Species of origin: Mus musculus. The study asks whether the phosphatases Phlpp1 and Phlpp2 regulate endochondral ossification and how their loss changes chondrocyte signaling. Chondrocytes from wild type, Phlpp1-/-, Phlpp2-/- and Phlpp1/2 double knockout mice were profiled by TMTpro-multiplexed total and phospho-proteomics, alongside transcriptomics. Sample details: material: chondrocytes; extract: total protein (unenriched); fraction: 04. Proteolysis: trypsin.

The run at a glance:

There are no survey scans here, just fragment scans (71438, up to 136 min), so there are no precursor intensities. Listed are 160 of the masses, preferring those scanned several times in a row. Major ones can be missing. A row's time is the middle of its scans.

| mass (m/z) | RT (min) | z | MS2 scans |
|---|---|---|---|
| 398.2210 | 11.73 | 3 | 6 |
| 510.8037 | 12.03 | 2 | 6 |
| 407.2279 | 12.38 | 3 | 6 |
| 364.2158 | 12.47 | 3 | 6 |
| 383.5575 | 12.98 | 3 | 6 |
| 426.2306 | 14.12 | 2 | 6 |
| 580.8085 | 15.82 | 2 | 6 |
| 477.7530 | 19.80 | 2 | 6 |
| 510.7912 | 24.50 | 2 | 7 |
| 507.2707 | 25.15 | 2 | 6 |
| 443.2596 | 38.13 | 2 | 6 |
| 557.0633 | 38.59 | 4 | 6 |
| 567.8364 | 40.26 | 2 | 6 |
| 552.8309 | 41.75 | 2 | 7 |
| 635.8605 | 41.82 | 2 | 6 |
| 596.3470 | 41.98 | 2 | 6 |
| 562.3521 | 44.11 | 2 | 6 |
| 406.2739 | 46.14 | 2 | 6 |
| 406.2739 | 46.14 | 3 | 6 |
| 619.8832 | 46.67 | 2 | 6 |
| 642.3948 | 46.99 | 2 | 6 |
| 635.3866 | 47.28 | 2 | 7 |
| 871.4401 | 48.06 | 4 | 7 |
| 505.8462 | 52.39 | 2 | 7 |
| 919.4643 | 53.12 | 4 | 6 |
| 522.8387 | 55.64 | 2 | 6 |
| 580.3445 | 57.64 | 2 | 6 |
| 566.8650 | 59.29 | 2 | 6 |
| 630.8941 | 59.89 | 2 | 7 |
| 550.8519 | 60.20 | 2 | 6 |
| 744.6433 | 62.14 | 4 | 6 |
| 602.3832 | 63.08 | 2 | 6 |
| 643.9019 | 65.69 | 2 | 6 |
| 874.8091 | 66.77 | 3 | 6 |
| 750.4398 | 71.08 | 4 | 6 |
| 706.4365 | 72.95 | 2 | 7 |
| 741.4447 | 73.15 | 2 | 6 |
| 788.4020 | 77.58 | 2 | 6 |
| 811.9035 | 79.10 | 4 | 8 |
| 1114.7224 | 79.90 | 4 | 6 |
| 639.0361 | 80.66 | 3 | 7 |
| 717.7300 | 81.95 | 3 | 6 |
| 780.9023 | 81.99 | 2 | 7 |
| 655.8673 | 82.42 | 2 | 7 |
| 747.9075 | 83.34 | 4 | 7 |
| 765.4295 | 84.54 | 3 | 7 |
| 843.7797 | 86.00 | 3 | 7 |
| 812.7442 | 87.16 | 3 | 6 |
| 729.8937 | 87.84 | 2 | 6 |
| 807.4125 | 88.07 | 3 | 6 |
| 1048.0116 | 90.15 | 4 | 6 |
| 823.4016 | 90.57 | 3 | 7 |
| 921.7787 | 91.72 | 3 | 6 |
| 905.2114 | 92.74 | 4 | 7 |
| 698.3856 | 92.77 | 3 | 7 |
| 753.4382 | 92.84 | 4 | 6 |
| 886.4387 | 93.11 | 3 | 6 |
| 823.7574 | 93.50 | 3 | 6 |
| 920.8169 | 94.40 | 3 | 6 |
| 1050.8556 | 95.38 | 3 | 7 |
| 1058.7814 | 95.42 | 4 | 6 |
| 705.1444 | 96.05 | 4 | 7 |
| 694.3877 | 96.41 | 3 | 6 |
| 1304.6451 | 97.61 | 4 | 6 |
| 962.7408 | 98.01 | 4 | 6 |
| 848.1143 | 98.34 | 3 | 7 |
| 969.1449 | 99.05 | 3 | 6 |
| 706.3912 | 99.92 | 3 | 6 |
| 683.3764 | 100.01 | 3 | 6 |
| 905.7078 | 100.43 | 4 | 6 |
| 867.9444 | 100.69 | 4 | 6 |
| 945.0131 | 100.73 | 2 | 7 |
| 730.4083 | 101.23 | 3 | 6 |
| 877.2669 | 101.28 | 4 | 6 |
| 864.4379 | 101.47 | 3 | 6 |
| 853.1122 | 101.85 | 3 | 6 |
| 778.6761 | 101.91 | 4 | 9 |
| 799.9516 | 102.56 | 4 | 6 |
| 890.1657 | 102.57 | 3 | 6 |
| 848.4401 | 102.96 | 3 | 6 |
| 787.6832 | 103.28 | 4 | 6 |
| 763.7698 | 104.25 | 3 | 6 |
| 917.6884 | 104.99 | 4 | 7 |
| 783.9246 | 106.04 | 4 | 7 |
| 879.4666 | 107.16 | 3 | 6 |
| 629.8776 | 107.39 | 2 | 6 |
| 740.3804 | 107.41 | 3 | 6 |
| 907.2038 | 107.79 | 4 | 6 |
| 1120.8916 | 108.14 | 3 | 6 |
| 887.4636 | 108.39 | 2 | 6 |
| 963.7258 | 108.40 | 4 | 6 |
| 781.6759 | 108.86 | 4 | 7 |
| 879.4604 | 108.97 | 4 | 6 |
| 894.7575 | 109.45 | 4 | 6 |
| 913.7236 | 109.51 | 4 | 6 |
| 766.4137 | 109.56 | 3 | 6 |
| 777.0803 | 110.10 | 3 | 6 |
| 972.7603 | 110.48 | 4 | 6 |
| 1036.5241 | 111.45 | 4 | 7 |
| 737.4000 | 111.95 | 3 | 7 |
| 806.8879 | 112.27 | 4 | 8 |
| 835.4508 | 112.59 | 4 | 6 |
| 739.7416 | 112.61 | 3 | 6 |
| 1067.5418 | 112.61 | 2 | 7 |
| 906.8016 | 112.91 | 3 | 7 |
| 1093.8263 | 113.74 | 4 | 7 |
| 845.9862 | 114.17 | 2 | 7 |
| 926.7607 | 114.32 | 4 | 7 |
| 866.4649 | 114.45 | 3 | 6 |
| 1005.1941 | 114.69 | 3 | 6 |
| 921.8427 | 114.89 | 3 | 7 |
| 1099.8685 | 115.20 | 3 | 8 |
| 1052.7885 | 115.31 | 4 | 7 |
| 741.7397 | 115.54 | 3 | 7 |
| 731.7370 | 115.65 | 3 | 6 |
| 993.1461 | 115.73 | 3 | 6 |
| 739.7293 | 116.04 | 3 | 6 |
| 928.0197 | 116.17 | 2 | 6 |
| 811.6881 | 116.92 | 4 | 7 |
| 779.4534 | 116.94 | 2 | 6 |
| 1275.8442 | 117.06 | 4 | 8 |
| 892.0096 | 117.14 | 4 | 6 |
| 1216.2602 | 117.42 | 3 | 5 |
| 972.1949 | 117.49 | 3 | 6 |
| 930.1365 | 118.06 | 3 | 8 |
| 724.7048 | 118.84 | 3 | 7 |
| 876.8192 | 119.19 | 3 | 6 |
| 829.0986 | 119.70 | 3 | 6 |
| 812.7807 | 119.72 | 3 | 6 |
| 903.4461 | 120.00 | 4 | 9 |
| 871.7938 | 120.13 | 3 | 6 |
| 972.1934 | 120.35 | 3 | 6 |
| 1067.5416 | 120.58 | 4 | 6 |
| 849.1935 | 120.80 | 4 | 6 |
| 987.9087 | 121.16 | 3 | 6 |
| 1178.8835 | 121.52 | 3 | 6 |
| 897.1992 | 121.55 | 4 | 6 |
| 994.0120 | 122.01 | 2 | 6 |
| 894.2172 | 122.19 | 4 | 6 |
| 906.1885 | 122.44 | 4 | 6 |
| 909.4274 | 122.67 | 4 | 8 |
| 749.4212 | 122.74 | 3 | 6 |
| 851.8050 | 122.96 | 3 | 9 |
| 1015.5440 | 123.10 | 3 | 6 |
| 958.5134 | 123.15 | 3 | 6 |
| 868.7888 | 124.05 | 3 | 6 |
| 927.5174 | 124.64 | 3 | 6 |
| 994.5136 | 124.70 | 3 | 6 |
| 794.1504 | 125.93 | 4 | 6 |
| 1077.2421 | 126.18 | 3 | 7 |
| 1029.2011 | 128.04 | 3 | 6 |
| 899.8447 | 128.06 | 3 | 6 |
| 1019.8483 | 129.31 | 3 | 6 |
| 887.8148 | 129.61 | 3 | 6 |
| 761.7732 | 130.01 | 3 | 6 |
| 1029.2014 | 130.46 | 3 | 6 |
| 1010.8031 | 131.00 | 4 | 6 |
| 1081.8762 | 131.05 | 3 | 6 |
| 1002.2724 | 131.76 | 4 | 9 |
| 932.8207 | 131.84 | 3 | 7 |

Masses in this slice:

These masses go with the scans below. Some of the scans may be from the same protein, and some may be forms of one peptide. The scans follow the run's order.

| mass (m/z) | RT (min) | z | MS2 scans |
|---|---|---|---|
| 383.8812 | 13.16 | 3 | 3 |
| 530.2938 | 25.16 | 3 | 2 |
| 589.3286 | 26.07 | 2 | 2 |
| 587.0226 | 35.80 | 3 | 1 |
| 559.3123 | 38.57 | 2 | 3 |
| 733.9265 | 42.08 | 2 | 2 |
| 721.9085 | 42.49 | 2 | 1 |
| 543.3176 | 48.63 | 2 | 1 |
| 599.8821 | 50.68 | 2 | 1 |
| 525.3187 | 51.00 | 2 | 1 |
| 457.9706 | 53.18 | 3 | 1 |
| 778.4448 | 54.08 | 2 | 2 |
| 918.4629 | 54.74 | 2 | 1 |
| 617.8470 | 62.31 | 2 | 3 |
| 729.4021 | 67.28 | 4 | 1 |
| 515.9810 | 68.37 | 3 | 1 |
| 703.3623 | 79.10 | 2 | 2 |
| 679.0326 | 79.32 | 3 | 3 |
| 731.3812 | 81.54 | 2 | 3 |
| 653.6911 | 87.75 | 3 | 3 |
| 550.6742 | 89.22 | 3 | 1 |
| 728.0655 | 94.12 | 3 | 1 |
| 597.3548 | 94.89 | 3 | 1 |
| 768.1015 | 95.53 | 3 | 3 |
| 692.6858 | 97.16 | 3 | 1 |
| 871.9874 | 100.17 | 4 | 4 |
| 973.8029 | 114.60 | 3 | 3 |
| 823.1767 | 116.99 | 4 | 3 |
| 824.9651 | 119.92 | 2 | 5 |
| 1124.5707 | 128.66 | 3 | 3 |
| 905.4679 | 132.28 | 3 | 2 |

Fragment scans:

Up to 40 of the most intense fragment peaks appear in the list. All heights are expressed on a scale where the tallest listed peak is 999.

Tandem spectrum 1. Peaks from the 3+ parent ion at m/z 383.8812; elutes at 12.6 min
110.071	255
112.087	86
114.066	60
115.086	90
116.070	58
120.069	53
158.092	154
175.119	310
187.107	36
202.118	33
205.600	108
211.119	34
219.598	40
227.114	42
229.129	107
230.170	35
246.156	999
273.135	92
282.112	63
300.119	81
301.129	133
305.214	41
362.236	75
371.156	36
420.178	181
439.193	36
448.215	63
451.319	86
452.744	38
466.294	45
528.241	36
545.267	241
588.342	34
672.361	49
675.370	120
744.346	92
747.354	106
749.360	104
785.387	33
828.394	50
Fragment annotation: y1 +R 175.119, y2 +A 246.156, y4 +SD 448.215, y5 +P 545.267, y5^2 273.135, b1 +(tmtpro)-G 362.236, b6^2 452.744, y1-NH3 158.092, y2-NH3 229.129, y5-NH3 528.241, b3-NH3 588.342, int. PSD 300.119, int. PSDA 371.156, imm R-NH3 112.087, whole tag 305.214
Proposed peptides:
1. (tmtpro)-GSRPSDAR, probability 99%

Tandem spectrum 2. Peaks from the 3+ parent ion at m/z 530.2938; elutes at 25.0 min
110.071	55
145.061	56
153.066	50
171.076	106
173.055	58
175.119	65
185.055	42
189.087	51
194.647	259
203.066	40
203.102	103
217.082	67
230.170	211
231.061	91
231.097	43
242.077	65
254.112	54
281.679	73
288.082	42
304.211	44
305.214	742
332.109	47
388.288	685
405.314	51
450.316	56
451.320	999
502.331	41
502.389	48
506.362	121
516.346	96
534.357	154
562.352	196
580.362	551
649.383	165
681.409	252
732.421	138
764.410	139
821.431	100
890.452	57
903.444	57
Fragment annotation: y1 +K(tmtpro) 451.320, y2 +E 580.362, y3 +T 681.409, b2 +K(tmtpro)T 534.357, b3 +D 649.383, b4 +D 764.410, b5 +G 821.431, y2-H2O 562.352, y2-H2O^2 281.679, b2-H2O 516.346, b6-H2O 890.452, a1 405.314, a2 506.362, int. GS 145.061, int. ST-H2O 171.076, int. DG 173.055, int. ST 189.087, int. DD-CO 203.066, int. TE-CO 203.102, int. TD 217.082, int. DD 231.061, int. TE 231.097, int. DDG 288.082, int. TDD 332.109, whole tag 305.214
Proposed peptides:
1. K(tmtpro)TDDGSTEK(tmtpro), probability 90%
2. (tmtpro)-KTDDGSTEK(tmtpro), probability 5%
Same sequence; the site is what is uncertain.

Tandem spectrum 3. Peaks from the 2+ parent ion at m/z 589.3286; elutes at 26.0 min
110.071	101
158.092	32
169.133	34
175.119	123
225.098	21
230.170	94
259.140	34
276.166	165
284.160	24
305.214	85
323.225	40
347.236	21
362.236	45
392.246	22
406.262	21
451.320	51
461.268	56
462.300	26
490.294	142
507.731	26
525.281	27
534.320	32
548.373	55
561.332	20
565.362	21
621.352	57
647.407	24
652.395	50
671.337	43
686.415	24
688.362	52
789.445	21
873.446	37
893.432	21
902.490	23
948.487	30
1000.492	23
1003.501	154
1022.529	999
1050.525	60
Fragment annotation: y1 +R 175.119, y2 +T 276.166, y6 688.362, b1 +(tmtpro)-G 362.236, b2 +Q 490.294, b4 +PV 686.415, b6 +SE 902.490, y1-NH3 158.092, y2-NH3 259.140, y6-NH3 671.337, a2 462.300, int. PVS 284.160, whole tag 305.214
Proposed peptides:
1. (tmtpro)-GQPVSETR, probability 99%

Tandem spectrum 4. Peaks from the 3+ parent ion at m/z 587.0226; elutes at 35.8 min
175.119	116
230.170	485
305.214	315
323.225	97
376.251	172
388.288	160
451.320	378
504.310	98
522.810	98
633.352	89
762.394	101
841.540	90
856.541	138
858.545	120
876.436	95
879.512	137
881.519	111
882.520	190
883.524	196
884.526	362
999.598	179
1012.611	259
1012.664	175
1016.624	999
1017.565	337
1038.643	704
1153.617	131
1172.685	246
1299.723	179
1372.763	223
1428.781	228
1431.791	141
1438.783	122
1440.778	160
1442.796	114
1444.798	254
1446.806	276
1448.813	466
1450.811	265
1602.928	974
Fragment annotation: y1 +K(tmtpro) 451.320, b1 +(tmtpro)-A 376.251, b2 +Q 504.310, b3 +E 633.352, b4 +E 762.394, b5 +N 876.436, whole tag 305.214
Proposed peptides:
1. (tmtpro)-AQEENK(tmtpro)K(tmtpro), probability 90%

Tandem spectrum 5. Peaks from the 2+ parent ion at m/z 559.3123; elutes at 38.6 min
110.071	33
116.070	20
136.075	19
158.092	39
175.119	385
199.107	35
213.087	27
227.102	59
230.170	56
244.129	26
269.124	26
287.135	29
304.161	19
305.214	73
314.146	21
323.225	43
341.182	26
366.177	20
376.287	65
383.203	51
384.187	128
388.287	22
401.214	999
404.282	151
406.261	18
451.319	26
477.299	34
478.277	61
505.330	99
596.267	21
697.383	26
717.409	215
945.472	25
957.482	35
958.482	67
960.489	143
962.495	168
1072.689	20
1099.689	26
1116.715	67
Fragment annotation: y1 +R 175.119, y2 +E 304.161, y3 +P 401.214, b1 +(tmtpro)-V 404.282, b2 +T 505.330, b4 +PD 717.409, y1-NH3 158.092, y2-NH3 287.135, y3-H2O 383.203, y3-NH3 384.187, y5-NH3 596.267, a1 376.287, int. TP 199.107, int. PD 213.087, int. PE 227.102, whole tag 305.214
Proposed peptides:
1. (tmtpro)-VTPDPER, probability 98%

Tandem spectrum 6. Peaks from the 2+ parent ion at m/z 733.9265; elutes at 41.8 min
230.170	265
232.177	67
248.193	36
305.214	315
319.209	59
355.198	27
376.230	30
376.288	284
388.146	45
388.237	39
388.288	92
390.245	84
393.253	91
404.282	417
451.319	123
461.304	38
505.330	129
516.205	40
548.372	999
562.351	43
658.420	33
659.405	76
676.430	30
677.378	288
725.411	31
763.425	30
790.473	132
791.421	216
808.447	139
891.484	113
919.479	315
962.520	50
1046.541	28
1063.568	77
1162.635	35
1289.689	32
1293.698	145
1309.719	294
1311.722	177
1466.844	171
Fragment annotation: y1 +K(tmtpro) 451.319, y2 +P 548.372, y3 +Q 676.430, y4 +N 790.473, y6 +GD 962.520, y7 +T 1063.568, b1 +(tmtpro)-V 404.282, b2 +T 505.330, b3 +G 562.351, b4 +D 677.378, b5 +N 791.421, b6 +Q 919.479, y3-H2O 658.420, y3-NH3 659.405, y7-NH3 1046.541, a1 376.288, a5 763.425, a6 891.484, p-NH3^2 725.411, p 1466.844, int. TGDN 388.146, whole tag 305.214
Proposed peptides:
1. (tmtpro)-VTGDNQPK(tmtpro), probability 99%

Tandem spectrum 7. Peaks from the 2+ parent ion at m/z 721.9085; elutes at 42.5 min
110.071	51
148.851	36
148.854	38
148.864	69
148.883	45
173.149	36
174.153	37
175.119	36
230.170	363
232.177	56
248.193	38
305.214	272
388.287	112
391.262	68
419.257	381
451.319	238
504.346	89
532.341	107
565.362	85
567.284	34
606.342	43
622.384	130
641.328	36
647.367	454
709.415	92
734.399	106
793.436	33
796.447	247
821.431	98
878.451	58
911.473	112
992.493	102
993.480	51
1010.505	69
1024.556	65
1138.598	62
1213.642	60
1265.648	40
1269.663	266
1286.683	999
Fragment annotation: y1 +K(tmtpro) 451.319, y2 +N 565.362, y3 +G 622.384, y4 +S 709.415, y5 +S 796.447, y6 +D 911.473, y7 +L 1024.556, b1 +(tmtpro)-N 419.257, b2 +L 532.341, b3 +D 647.367, b4 +S 734.399, b5 +S 821.431, b6 +G 878.451, b7 +N 992.493, a1 391.262, a2 504.346, a5 793.436, whole tag 305.214
Proposed peptides:
1. (tmtpro)-NLDSSGNK(tmtpro), probability 99%

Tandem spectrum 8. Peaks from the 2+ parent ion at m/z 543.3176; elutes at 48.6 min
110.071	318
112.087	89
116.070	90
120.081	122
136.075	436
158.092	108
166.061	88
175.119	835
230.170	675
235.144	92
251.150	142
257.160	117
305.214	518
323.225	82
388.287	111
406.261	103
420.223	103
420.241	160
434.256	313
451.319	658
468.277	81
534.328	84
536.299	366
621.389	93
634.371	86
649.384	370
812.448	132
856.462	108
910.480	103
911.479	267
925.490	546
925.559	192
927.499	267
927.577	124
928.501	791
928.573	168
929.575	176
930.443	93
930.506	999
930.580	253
Fragment annotation: y1 +R 175.119, b3 +(tmtpro)-SGS 536.299, b4 +L 649.384, b5 +Y 812.448, y1-NH3 158.092, y2-NH3 257.160, y3-NH3 420.223, a4 621.389, imm R-NH3 112.087, imm Y 136.075, whole tag 305.214
Proposed peptides:
1. (tmtpro)-SGSLYVR, probability 70%
2. something else, probability 30%

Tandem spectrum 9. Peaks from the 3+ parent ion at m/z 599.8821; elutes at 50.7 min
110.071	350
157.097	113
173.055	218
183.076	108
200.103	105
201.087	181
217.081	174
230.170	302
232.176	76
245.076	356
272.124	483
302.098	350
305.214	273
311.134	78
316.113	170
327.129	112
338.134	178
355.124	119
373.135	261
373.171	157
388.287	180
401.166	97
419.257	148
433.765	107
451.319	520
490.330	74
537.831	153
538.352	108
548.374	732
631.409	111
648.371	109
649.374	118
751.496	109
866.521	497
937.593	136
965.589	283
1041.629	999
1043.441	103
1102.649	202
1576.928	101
Fragment annotation: no assignments
Proposed peptides: none found

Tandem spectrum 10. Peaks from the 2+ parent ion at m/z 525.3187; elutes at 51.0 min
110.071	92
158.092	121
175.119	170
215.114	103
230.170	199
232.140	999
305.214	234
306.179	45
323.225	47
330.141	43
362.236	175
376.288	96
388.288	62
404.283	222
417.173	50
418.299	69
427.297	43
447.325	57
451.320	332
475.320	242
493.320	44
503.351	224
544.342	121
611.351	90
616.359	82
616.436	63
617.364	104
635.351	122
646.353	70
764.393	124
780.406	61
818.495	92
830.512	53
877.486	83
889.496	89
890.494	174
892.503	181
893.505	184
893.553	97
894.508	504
Fragment annotation: y1 +R 175.119, y2 +G 232.140, y6 646.353, b1 +(tmtpro)-V 404.283, b2 +V 503.351, b3 +I 616.436, b5 +SN(deam) 818.495, y1-NH3 158.092, y2-NH3 215.114, y3-NH3 330.141, y4-NH3 417.173, a1 376.288, whole tag 305.214
Proposed peptides:
1. (tmtpro)-VVISN(deam)GR, probability 99%

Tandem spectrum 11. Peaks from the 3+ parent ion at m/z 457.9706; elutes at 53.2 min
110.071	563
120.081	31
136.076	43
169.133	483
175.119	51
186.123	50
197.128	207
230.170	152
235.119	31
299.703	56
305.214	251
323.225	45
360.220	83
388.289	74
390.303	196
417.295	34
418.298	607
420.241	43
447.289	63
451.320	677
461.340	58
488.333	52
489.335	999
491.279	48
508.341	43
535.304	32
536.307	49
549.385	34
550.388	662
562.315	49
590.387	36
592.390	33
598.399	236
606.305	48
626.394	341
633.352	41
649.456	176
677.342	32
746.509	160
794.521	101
Fragment annotation: y1 +K(tmtpro) 451.320, y2 +V 550.388, y3 +V 649.456, y4 +P 746.509, b1 +(tmtpro)-I 418.298, b2 +A 489.335, b3 +H 626.394, a1 390.303, a2 461.340, a3 598.399, int. PV-CO 169.133, int. PV 197.128, int. HP 235.119, imm H 110.071, whole tag 305.214
Proposed peptides:
1. (tmtpro)-IAHPVVK(tmtpro), probability 99%

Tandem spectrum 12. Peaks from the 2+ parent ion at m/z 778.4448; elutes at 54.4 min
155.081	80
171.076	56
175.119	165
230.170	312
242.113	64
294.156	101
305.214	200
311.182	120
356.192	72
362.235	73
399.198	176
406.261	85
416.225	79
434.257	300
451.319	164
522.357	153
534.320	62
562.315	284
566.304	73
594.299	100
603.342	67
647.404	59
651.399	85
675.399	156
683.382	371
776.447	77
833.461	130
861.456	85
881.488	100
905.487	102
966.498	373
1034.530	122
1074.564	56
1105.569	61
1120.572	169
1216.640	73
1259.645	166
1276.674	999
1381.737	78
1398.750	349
Fragment annotation: y1 +K(tmtpro) 451.319, y2 +A 522.357, y3 +E 651.399, y5 +TE 881.488, b1 +(tmtpro)-E 434.257, b2 +Q 562.315, b3 +L 675.399, b4 +T 776.447, b5 +E 905.487, b6 +E 1034.530, b7 +A 1105.569, a1 406.261, a2 534.320, a3 647.404, whole tag 305.214
Proposed peptides:
1. (tmtpro)-EQLTEEAK(tmtpro), probability 99%

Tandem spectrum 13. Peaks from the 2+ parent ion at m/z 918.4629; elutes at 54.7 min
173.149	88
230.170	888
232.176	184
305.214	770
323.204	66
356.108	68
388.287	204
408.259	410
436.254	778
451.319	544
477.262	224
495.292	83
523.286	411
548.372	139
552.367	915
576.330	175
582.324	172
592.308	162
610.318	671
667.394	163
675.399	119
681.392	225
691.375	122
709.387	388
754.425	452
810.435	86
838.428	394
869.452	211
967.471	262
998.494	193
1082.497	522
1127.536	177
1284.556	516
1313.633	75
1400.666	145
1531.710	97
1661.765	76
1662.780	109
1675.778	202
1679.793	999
Fragment annotation: y1 +K(tmtpro) 451.319, y2 +T 552.367, y3 +D 667.394, y4 +S 754.425, y5 +D 869.452, y6 +E 998.494, y7 +E 1127.536, y9 +SV 1313.633, y10 +S 1400.666, b1 +(tmtpro)-M 436.254, b2 +S 523.286, b3 +S 610.318, b4 +V 709.387, b5 +E 838.428, b6 +E 967.471, b7 +D 1082.497, b9 +SD 1284.556, b3-H2O 592.308, b4-H2O 691.375, a1 408.259, a2 495.292, a3 582.324, a4 681.392, a5 810.435, whole tag 305.214
Proposed peptides:
1. (tmtpro)-MSSVEEDSDTK(tmtpro), probability 99%

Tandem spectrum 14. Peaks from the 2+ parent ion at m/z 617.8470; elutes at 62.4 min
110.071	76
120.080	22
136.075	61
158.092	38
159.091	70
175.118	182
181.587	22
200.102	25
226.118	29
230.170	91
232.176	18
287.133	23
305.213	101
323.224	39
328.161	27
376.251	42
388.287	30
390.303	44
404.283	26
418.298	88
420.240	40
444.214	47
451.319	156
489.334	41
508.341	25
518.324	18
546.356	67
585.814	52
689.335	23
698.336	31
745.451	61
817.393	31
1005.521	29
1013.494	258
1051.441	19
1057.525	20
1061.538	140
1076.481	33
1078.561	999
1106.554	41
Fragment annotation: y1 +R 175.118, y5 689.335, y6 +Q 817.393, b1 +(tmtpro)-L 418.298, b2 +Q 546.356, b4 +AQ 745.451, y1-NH3 158.092, y2-NH3 287.133, a1 390.303, imm W 159.091, whole tag 305.213
Proposed peptides:
1. (tmtpro)-LQAQWER, probability 95%

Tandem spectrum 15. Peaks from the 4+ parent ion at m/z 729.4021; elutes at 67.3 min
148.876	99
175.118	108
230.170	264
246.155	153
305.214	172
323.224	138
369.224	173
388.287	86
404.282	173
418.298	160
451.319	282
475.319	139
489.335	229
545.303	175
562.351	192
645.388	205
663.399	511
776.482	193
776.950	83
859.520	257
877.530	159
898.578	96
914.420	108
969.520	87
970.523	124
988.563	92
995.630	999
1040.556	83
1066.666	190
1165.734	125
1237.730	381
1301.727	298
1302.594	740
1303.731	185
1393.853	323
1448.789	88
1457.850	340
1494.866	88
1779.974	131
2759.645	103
Fragment annotation: y1 +R 175.118, y3 +PP 369.224, y5 +PK(tmtpro) 898.578, y6 +P 995.630, y7 +A 1066.666, y8 +V 1165.734, y13 1494.866, y18 1779.974, b1 +(tmtpro)-V 404.282, b2 +A 475.319, b3 +S 562.351, b4 +T 663.399, b5 +L 776.482, b6 +T 877.530, b4-H2O 645.388, b6-H2O 859.520, b7-H2O 988.563, whole tag 305.214
Proposed peptides:
1. (tmtpro)-VASTLTEEGGGGGGGGGTVAPPK(tmtpro)PPR, probability 99%

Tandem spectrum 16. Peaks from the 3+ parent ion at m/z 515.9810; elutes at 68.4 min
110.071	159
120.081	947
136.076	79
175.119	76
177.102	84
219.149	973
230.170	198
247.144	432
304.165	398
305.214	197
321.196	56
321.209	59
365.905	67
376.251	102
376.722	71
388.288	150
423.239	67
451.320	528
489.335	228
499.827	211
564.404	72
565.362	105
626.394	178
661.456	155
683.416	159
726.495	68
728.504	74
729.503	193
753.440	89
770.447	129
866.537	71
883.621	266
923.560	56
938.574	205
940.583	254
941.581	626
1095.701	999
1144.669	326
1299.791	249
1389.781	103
Fragment annotation: y1 +K(tmtpro) 451.320, y2 +K(tmtpro) 883.621, y3^2 +D 499.827, y4 +P 1095.701, y6 +GF 1299.791, b2 +FV 247.144, b3 +G 304.165, a2 219.149, imm F 120.081, whole tag 305.214
Proposed peptides:
1. FVGFPDK(tmtpro)K(tmtpro), probability 99%

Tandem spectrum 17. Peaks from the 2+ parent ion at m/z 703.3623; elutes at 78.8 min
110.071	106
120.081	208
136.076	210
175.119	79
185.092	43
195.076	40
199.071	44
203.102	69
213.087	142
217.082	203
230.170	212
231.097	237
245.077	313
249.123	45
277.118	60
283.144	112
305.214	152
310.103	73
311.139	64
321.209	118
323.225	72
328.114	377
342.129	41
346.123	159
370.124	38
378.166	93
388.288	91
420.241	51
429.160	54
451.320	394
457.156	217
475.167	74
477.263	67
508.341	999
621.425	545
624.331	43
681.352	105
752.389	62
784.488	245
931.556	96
Fragment annotation: y1 +K(tmtpro) 451.320, y2 +G 508.341, y3 +L 621.425, y4 +Y 784.488, y5 +F 931.556, b2 +DE 245.077, b3 +T 346.123, b4 +E 475.167, b3-H2O 328.114, b4-H2O 457.156, a2 217.082, int. ET-CO 203.102, int. ET-H2O 213.087, int. ET 231.097, int. EF-CO 249.123, int. EF 277.118, int. FY-CO 283.144, int. FY 311.139, int. TEF 378.166, imm F 120.081, imm Y 136.076, whole tag 305.214
Proposed peptides:
1. DETEFYLGK(tmtpro), probability 99%

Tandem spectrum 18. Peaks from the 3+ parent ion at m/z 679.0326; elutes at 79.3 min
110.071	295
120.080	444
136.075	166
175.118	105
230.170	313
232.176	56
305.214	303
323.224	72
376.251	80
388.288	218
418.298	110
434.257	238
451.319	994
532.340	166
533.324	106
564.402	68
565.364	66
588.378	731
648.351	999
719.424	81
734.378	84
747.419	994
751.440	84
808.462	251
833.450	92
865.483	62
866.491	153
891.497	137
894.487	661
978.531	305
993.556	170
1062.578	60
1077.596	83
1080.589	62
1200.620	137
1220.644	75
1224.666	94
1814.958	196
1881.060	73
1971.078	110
Fragment annotation: y1 +K(tmtpro) 451.319, y2 +H 588.378, y3 +Y 751.440, y4 +G 808.462, b1 +(tmtpro)-E 434.257, b2 +V 533.324, b3 +D 648.351, b4 +V 747.419, b5 +F 894.487, b6 +V 993.556, b7 +S 1080.589, y5-CH4SO 891.497, y6-CH4SO 978.531, y7-CH4SO 1077.596, y8-CH4SO 1224.666, b7-H2O 1062.578, b9-CH4SO 1220.644, a4 719.424, a5 866.491, imm H 110.071, imm F 120.080, imm Y 136.075, whole tag 305.214
Proposed peptides:
1. (tmtpro)-EVDVFVSM(ox)GYHK(tmtpro), probability 99%

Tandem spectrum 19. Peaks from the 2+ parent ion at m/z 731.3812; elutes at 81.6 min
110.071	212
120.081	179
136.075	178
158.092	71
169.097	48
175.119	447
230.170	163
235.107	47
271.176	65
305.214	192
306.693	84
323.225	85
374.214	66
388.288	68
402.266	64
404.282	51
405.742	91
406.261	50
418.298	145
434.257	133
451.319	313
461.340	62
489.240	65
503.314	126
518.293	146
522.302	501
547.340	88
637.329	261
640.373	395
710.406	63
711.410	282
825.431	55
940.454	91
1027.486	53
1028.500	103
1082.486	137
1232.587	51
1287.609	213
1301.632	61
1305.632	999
Fragment annotation: y1 +R 175.119, y4 +SFI 522.302, y5 +D 637.329, y8 +IYD 1028.500, b1 +(tmtpro)-E 434.257, b2 +I 547.340, b3 +Y 710.406, b4 +D 825.431, b5 +D 940.454, b6 +S 1027.486, y1-NH3 158.092, y2-NH3 271.176, a1 406.261, imm F 120.081, imm Y 136.075, whole tag 305.214
Proposed peptides:
1. (tmtpro)-EIYDDSFIR, probability 99%

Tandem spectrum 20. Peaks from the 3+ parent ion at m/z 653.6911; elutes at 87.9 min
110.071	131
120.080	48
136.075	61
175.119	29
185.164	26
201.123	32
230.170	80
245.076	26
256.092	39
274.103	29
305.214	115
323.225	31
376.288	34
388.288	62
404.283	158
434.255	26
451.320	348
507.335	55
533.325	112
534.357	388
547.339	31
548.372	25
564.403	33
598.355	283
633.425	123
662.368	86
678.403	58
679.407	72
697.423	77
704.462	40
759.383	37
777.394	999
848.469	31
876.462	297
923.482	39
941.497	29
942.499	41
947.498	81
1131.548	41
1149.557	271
Fragment annotation: y1 +K(tmtpro) 451.320, y2 +M(ox) 598.355, y3 +V 697.423, b1 +(tmtpro)-V 404.283, b2 +E 533.325, b3 +E 662.368, b4 +D 777.394, b5 +V 876.462, b6 +A 947.498, b8 +SD 1149.557, y2-CH4SO 534.357, y3-CH4SO 633.425, b4-H2O 759.383, b8-H2O 1131.548, a1 376.288, a5 848.469, int. ED 245.076, int. ASD-H2O 256.092, int. ASD 274.103, whole tag 305.214
Proposed peptides:
1. (tmtpro)-VEEDVASDLVM(ox)K(tmtpro), probability 99%

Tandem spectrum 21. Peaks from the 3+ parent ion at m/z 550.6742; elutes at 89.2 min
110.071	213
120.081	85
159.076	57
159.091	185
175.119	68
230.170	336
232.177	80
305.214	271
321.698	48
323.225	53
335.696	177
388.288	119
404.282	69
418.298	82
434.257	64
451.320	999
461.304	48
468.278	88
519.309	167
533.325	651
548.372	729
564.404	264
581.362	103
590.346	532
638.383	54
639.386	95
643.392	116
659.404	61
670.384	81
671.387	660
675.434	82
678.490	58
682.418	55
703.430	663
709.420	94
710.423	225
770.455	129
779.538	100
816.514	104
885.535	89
Fragment annotation: y1 +K(tmtpro) 451.320, y2 +P 548.372, b1 +(tmtpro)-V 404.282, b2 +D 519.309, b3 +A 590.346, b4 +L 703.430, b5 +L 816.514, y3-NH3 659.404, b6-H2O 885.535, a4 675.434, int. SA 159.076, whole tag 305.214
Proposed peptides:
1. (tmtpro)-VDALLSAQPK(tmtpro), probability 99%

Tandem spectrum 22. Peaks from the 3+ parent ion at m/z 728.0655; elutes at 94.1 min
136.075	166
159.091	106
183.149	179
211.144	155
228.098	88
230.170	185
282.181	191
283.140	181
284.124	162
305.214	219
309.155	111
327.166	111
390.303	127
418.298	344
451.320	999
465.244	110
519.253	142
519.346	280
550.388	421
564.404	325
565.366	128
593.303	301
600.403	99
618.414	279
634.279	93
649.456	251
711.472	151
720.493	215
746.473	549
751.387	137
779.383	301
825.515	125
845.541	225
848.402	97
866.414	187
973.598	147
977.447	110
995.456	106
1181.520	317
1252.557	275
Fragment annotation: y1 +K(tmtpro) 451.320, y2 +V 550.388, y3 +V 649.456, y4 +A 720.493, b1 +(tmtpro)-C(cam) 465.244, b2 +Q 593.303, b3 +W 779.383, b4 +S 866.414, b5 +E 995.456, b7 +AD 1181.520, b8 +A 1252.557, b4-H2O 848.402, b5-H2O 977.447, a3 751.387, int. PL-CO 183.149, int. PL 211.144, int. APL 282.181, int. DAP 284.124, imm W 159.091, whole tag 305.214
Proposed peptides:
1. (tmtpro)-C(cam)QWSEADAPLAVVK(tmtpro), probability 99%

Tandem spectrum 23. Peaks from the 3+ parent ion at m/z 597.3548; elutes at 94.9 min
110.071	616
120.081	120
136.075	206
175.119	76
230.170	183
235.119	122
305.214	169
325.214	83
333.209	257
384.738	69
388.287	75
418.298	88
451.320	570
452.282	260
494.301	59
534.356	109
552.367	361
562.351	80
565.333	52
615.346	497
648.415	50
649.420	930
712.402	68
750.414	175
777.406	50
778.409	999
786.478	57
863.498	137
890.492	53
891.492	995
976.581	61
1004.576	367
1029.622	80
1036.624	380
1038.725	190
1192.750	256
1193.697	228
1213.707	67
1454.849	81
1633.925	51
Fragment annotation: y1 +K(tmtpro) 451.320, y2 +T 552.367, y3 +P 649.420, y3^2 325.214, y4 +H 786.478, b1 +(tmtpro)-F 452.282, b2 +Y 615.346, b3 +Y 778.409, b4 +L 891.492, b5 +I 1004.576, y2-H2O 534.356, y4-H2O^2 384.738, a3 750.414, a4 863.498, a5 976.581, int. HP 235.119, imm H 110.071, imm F 120.081, imm Y 136.075, whole tag 305.214
Proposed peptides:
1. (tmtpro)-FYYLIHPTK(tmtpro), probability 99%

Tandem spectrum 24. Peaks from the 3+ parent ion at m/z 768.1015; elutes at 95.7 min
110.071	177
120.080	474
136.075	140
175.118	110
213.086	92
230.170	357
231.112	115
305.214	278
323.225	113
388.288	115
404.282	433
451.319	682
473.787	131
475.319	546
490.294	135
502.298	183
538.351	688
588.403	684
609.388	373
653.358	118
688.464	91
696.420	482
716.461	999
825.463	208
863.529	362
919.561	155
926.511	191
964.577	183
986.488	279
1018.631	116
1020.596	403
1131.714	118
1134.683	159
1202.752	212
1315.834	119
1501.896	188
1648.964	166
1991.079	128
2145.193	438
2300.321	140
Fragment annotation: y1 +K(tmtpro) 451.319, y2 +S 538.351, y3 +A 609.388, y4 +S 696.420, y5 +E 825.463, y6 +T 926.511, b1 +(tmtpro)-V 404.282, b2 +A 475.319, b3 +L 588.403, b4 +Q 716.461, b5 +F 863.529, b6 +T 964.577, b8 +GL 1134.683, a4 688.464, imm F 120.080, whole tag 305.214
Proposed peptides:
1. (tmtpro)-VALQFTGLGGQTESASK(tmtpro), probability 99%

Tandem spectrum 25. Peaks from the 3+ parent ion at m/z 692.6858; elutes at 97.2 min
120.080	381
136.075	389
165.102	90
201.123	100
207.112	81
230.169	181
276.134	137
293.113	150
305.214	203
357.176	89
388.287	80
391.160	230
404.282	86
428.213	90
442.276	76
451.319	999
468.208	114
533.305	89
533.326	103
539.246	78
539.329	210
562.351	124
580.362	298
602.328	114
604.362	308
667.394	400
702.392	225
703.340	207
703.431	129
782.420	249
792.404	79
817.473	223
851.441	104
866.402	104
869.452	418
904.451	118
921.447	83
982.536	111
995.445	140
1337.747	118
Fragment annotation: y1 +K(tmtpro) 451.319, y2 +E 580.362, y3 +S 667.394, y4 +D 782.420, y5 +S 869.452, y6 +L 982.536, b2 +FQ 276.134, b3 +D 391.160, b7 703.340, b8 +Y 866.402, b9 +E 995.445, y2-H2O 562.351, y5-H2O 851.441, int. LS 201.123, int. YE 293.113, int. QDL 357.176, imm F 120.080, imm Y 136.075, whole tag 305.214
Proposed peptides:
1. FQDLGAAYEVLSDSEK(tmtpro), probability 99%

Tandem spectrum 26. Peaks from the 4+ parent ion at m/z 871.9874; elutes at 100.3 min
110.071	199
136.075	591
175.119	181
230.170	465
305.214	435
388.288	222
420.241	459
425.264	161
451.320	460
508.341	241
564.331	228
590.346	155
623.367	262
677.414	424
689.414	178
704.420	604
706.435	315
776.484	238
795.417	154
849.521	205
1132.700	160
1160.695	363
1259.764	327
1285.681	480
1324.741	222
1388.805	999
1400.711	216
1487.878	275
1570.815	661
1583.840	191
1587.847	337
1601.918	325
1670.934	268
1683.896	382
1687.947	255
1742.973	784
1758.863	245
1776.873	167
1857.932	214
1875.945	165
Fragment annotation: y1 +K(tmtpro) 451.320, y4 +QNR 849.521, y4^2 425.264, y8 1285.681, y9 +D 1400.711, y11 +GI 1570.815, y12 +L 1683.896, b4 1160.695, b5 +V 1259.764, b6 +E 1388.805, b7 +V 1487.878, b8 +N 1601.918, b9-H2O 1670.934, a4 1132.700, p^2 1742.973, imm Y 136.075, whole tag 305.214
Proposed peptides:
1. (tmtpro)-K(tmtpro)YPYVEVNSILGIDSAYDQNRK(tmtpro), probability 99%

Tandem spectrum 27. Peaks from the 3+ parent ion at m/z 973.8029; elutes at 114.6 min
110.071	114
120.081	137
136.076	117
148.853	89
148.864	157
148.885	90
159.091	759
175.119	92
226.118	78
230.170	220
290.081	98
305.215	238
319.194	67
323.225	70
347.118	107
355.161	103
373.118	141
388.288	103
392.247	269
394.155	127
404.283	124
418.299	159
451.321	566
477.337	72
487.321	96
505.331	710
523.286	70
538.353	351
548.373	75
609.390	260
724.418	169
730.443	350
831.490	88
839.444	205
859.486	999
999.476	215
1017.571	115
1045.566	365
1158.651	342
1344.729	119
Fragment annotation: y1 +K(tmtpro) 451.321, y2 +S 538.353, y3 +A 609.390, y4 +D 724.418, y5 +D 839.444, y6 +C(cam) 999.476, b1 +(tmtpro)-S 392.247, b2 +L 505.331, b4 +PQ 730.443, b5 +E 859.486, b6 +W 1045.566, b7 +L 1158.651, b8 +W 1344.729, b2-H2O 487.321, a2 477.337, a5 831.490, a6 1017.571, int. PQ 226.118, int. C(cam)E 290.081, int. WC(cam) 347.118, int. PQE 355.161, imm W 159.091, whole tag 305.215
Proposed peptides:
1. (tmtpro)-SLPQEWLWC(cam)ETWC(cam)DDASK(tmtpro), probability 99%

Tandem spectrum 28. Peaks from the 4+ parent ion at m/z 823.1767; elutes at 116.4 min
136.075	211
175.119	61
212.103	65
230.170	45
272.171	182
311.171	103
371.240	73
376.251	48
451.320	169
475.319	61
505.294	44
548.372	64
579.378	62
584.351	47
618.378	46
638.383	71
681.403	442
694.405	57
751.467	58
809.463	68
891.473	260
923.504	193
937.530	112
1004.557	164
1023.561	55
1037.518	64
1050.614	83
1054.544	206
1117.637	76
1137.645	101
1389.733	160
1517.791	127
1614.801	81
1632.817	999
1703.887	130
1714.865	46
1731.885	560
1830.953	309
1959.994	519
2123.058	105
Fragment annotation: y1 +R 175.119, y2 +P 272.171, y3 +V 371.240, y5 +NV 584.351, y6 +P 681.403, y7 +Q 809.463, y8 +N 923.504, y9 +M 1054.544, b1 +(tmtpro)-A 376.251, b2 +V 475.319, b3 +Y 638.383, b4 +L 751.467, b6 +GE 937.530, b7 +L 1050.614, b8 +S 1137.645, b10 +HD 1389.733, b11 +Q 1517.791, b12 +D 1632.817, b13 +V 1731.885, b14 +V 1830.953, b15 +E 1959.994, b16 +Y 2123.058, y9-NH3 1037.518, b12-H2O 1614.801, b13-NH3 1714.865, a13 1703.887, int. PN 212.103, int. PNV 311.171, imm Y 136.075
Proposed peptides:
1. (tmtpro)-AVYLGELSHDQDVVEYIMNQPNVVPR, probability 99%
Another precursor seems to contribute: (tmtpro)-AELGTDLLSQLSLEDQK(tmtpro), charge 3, m/z 823.46; its peaks: y1 451.320, b2 505.294, y2 579.378, b3 618.378, y3 694.405, b6 891.473, b7 1004.557, y6 1023.561, b8 1117.637

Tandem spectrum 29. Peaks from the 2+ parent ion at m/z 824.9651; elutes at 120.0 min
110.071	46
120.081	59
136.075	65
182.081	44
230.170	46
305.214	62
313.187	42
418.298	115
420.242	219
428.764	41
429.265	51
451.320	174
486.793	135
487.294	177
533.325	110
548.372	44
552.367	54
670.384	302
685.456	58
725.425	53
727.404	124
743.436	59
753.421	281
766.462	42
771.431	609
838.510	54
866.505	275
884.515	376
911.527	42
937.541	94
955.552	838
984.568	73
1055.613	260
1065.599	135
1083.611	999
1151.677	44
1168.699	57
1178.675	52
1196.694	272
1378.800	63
Fragment annotation: y1 +Y 182.081, b1 +(tmtpro)-D 420.242, b2 +I 533.325, b3 +H 670.384, b4 +T 771.431, b5 +L 884.515, b6 +A 955.552, b7 +Q 1083.611, b8 +L 1196.694, b4-H2O 753.421, b5-H2O 866.505, b6-H2O 937.541, b7-H2O 1065.599, b8-H2O 1178.675, b10-H2O 1378.800, b11-H2O^2 725.425, a4 743.436, a7 1055.613, a8 1168.699, int. LAQ 313.187, imm H 110.071, imm Y 136.075, whole tag 305.214
Proposed peptides:
1. (tmtpro)-DIHTLAQLISAY, probability 99%

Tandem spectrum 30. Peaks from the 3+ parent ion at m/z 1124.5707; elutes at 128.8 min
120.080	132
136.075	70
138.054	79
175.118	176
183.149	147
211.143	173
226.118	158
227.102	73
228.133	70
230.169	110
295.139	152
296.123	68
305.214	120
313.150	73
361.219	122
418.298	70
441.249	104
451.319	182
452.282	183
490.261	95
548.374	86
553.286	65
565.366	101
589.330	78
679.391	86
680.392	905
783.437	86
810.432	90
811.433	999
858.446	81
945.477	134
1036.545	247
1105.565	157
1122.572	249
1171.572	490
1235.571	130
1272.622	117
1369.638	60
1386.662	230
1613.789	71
Fragment annotation: y1 +R 175.118, y3 +SV 361.219, y4 +E 490.261, y5 +V 589.330, y10 1235.571, b1 +(tmtpro)-F 452.282, b2 +L 565.366, b3 +D 680.392, b4 +M 811.433, b6 +PQ 1036.545, y7-CH4SO 858.446, y8-CH4SO 945.477, y10-CH4SO 1171.572, y12-CH4SO 1386.662, y14-CH4SO 1613.789, y22-NH3^2 1272.622, b7-H2O 1105.565, a4 783.437, int. PL-CO 183.149, int. PL 211.143, int. PQ 226.118, int. PE 227.102, int. LN 228.133, int. PQS-H2O 295.139, int. PQS 313.150, imm F 120.080, whole tag 305.214
Proposed peptides:
1. (tmtpro)-FLDMPQSPLFTLNLNTPESWM(ox)VESVR, probability 90%

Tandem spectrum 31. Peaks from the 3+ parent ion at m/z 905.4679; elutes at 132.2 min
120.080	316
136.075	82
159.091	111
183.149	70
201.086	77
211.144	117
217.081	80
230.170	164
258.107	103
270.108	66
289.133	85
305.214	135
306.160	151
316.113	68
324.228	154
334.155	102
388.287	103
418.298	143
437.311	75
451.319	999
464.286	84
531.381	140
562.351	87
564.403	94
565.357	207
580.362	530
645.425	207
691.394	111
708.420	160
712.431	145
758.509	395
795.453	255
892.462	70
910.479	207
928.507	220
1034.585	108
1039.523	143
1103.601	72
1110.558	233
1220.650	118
Fragment annotation: y1 +K(tmtpro) 451.319, y2 +E 580.362, y3 +Q 708.420, y4 +S 795.453, y5 +D 910.479, y6 +E 1039.523, y7 +A 1110.558, b2 +WF 334.155, y2-H2O 562.351, y3-NH3 691.394, y5-H2O 892.462, a2 306.160, int. PL-CO 183.149, int. EA 201.086, int. PL 211.144, int. SE 217.081, int. QE 258.107, int. AED 316.113, int. PLL 324.228, int. PLLL 437.311, imm F 120.080, imm W 159.091, whole tag 305.214
Proposed peptides:
1. WFSAPLLLEASEFLAEDSQEK(tmtpro), probability 90%

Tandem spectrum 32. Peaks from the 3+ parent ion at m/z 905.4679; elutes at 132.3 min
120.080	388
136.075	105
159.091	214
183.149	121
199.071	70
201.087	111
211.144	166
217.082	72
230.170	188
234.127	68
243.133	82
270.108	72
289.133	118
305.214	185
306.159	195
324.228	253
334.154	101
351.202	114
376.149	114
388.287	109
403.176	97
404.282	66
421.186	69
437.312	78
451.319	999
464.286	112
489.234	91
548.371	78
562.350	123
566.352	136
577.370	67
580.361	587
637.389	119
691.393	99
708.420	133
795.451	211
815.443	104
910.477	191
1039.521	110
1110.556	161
Same precursor as scan 31 and at about the same time. Recurring here: scan 31's b2, y1, y2, y3, y4, y5, y6 and y7.
Fragment annotation: y1 +K(tmtpro) 451.319, y2 +E 580.361, y3 +Q 708.420, y4 +S 795.451, y5 +D 910.477, y6 +E 1039.521, y7 +A 1110.556, b2 +WF 334.154, b3 +S 421.186, b7 815.443, y2-H2O 562.350, y3-NH3 691.393, b3-H2O 403.176, a2 306.159, int. PL-CO 183.149, int. SE-H2O 199.071, int. EA 201.087, int. PL 211.144, int. SE 217.082, int. LE 243.133, int. PLL 324.228, int. PLLL 437.312, int. PLLLE 566.352, int. PLLLEA 637.389, imm F 120.080, imm W 159.091, whole tag 305.214
Proposed peptides:
1. WFSAPLLLEASEFLAEDSQEK(tmtpro), probability 99%

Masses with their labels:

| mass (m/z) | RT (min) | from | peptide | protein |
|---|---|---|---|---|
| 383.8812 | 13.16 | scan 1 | (tmtpro)-GSRPSDAR | Safb |
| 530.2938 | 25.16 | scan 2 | K(tmtpro)TDDGSTEK(tmtpro) (site uncertain) | Safb |
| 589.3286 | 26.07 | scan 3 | (tmtpro)-GQPVSETR | Cdkal1 |
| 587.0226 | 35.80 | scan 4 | (tmtpro)-AQEENK(tmtpro)K(tmtpro) | Cdkal1 |
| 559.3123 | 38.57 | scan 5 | (tmtpro)-VTPDPER | Srp72 |
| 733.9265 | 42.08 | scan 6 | (tmtpro)-VTGDNQPK(tmtpro) | Srp72 |
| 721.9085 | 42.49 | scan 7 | (tmtpro)-NLDSSGNK(tmtpro) | Safb |
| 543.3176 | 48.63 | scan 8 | (tmtpro)-SGSLYVR (uncertain) | Ctc1, if the peptide is right |
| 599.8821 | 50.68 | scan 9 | unassigned | - |
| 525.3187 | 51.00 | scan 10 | (tmtpro)-VVISN(deam)GR | Uggt1 |
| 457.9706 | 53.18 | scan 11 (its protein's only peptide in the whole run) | (tmtpro)-IAHPVVK(tmtpro) | Fam76a (rests on one peptide) |
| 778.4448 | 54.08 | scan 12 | (tmtpro)-EQLTEEAK(tmtpro) | Dnajb11 |
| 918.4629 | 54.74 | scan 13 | (tmtpro)-MSSVEEDSDTK(tmtpro) | Safb |
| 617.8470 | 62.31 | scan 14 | (tmtpro)-LQAQWER | Safb |
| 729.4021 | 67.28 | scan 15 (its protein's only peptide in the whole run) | (tmtpro)-VASTLTEEGGGGGGGGGTVAPPK(tmtpro)PPR | Zfp384 (rests on one peptide) |
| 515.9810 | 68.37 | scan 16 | FVGFPDK(tmtpro)K(tmtpro) | Hapln1 |
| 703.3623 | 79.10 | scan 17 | DETEFYLGK(tmtpro) | Rpl35a |
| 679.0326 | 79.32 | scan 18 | (tmtpro)-EVDVFVSM(ox)GYHK(tmtpro) | Hapln1 |
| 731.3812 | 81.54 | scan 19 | (tmtpro)-EIYDDSFIR | Uggt1 |
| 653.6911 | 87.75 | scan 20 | (tmtpro)-VEEDVASDLVM(ox)K(tmtpro) | Uggt1 |
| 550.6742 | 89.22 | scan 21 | (tmtpro)-VDALLSAQPK(tmtpro) | Uggt1 |
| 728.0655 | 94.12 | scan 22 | (tmtpro)-C(cam)QWSEADAPLAVVK(tmtpro) | Safb (or a close relative) |
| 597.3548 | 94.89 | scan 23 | (tmtpro)-FYYLIHPTK(tmtpro) | Hapln1 |
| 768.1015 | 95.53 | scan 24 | (tmtpro)-VALQFTGLGGQTESASK(tmtpro) | Ctc1 |
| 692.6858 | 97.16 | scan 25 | FQDLGAAYEVLSDSEK(tmtpro) | Dnajb11 |
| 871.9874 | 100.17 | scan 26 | (tmtpro)-K(tmtpro)YPYVEVNSILGIDSAYDQNRK(tmtpro) | Uggt1 |
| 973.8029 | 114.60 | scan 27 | (tmtpro)-SLPQEWLWC(cam)ETWC(cam)DDASK(tmtpro) | Uggt1 |
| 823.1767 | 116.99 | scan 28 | (tmtpro)-AVYLGELSHDQDVVEYIMNQPNVVPR | Uggt1 |
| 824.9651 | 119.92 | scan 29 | (tmtpro)-DIHTLAQLISAY | Srp72 |
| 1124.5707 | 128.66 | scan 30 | (tmtpro)-FLDMPQSPLFTLNLNTPESWM(ox)VESVR | Uggt1 |
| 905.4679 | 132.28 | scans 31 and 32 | WFSAPLLLEASEFLAEDSQEK(tmtpro) | Uggt1 |

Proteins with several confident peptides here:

- Scans 1, 2, 7, 13, 14 and 22: 6 peptides of Scaffold attachment factor B1 (Safb, D3YXK2). These scans cover residues 47-54, 303-316, 404-414, 549-557, 654-660 and 925-932 of its 937 residues. 1 of the peptides could also come from a close relative.
- Scans 3 and 4: 2 peptides of Threonylcarbamoyladenosine tRNA methylthiotransferase (Cdkal1, Q91WE6). These scans cover residues 125-131 and 488-495 of its 578 residues.
- Scans 5, 6 and 29: 3 peptides of Signal recognition particle subunit SRP72 (Srp72, F8VQC1). These scans cover residues 480-491, 537-544 and 570-576 of its 671 residues.
- Scans 10, 19, 20, 21, 26, 27, 28, 30, 31 and 32: 9 peptides of UDP-glucose:glycoprotein glucosyltransferase 1 (Uggt1, Q6P5E4). These scans cover residues 55-75, 596-617, 669-694, 751-759, 892-898, 938-959, 1061-1086 and 1467-1484 of its 1551 residues.
- Scans 12 and 25: 2 peptides of DnaJ homolog subfamily B member 11 (Dnajb11, Q99KV1). These scans cover residues 67-82 and 329-336 of its 358 residues.
- Scans 16, 18 and 23: 3 peptides of Hyaluronan and proteoglycan link protein 1 (Hapln1, Q9QUP5). These scans cover residues 93-104, 263-271 and 336-343 of its 356 residues.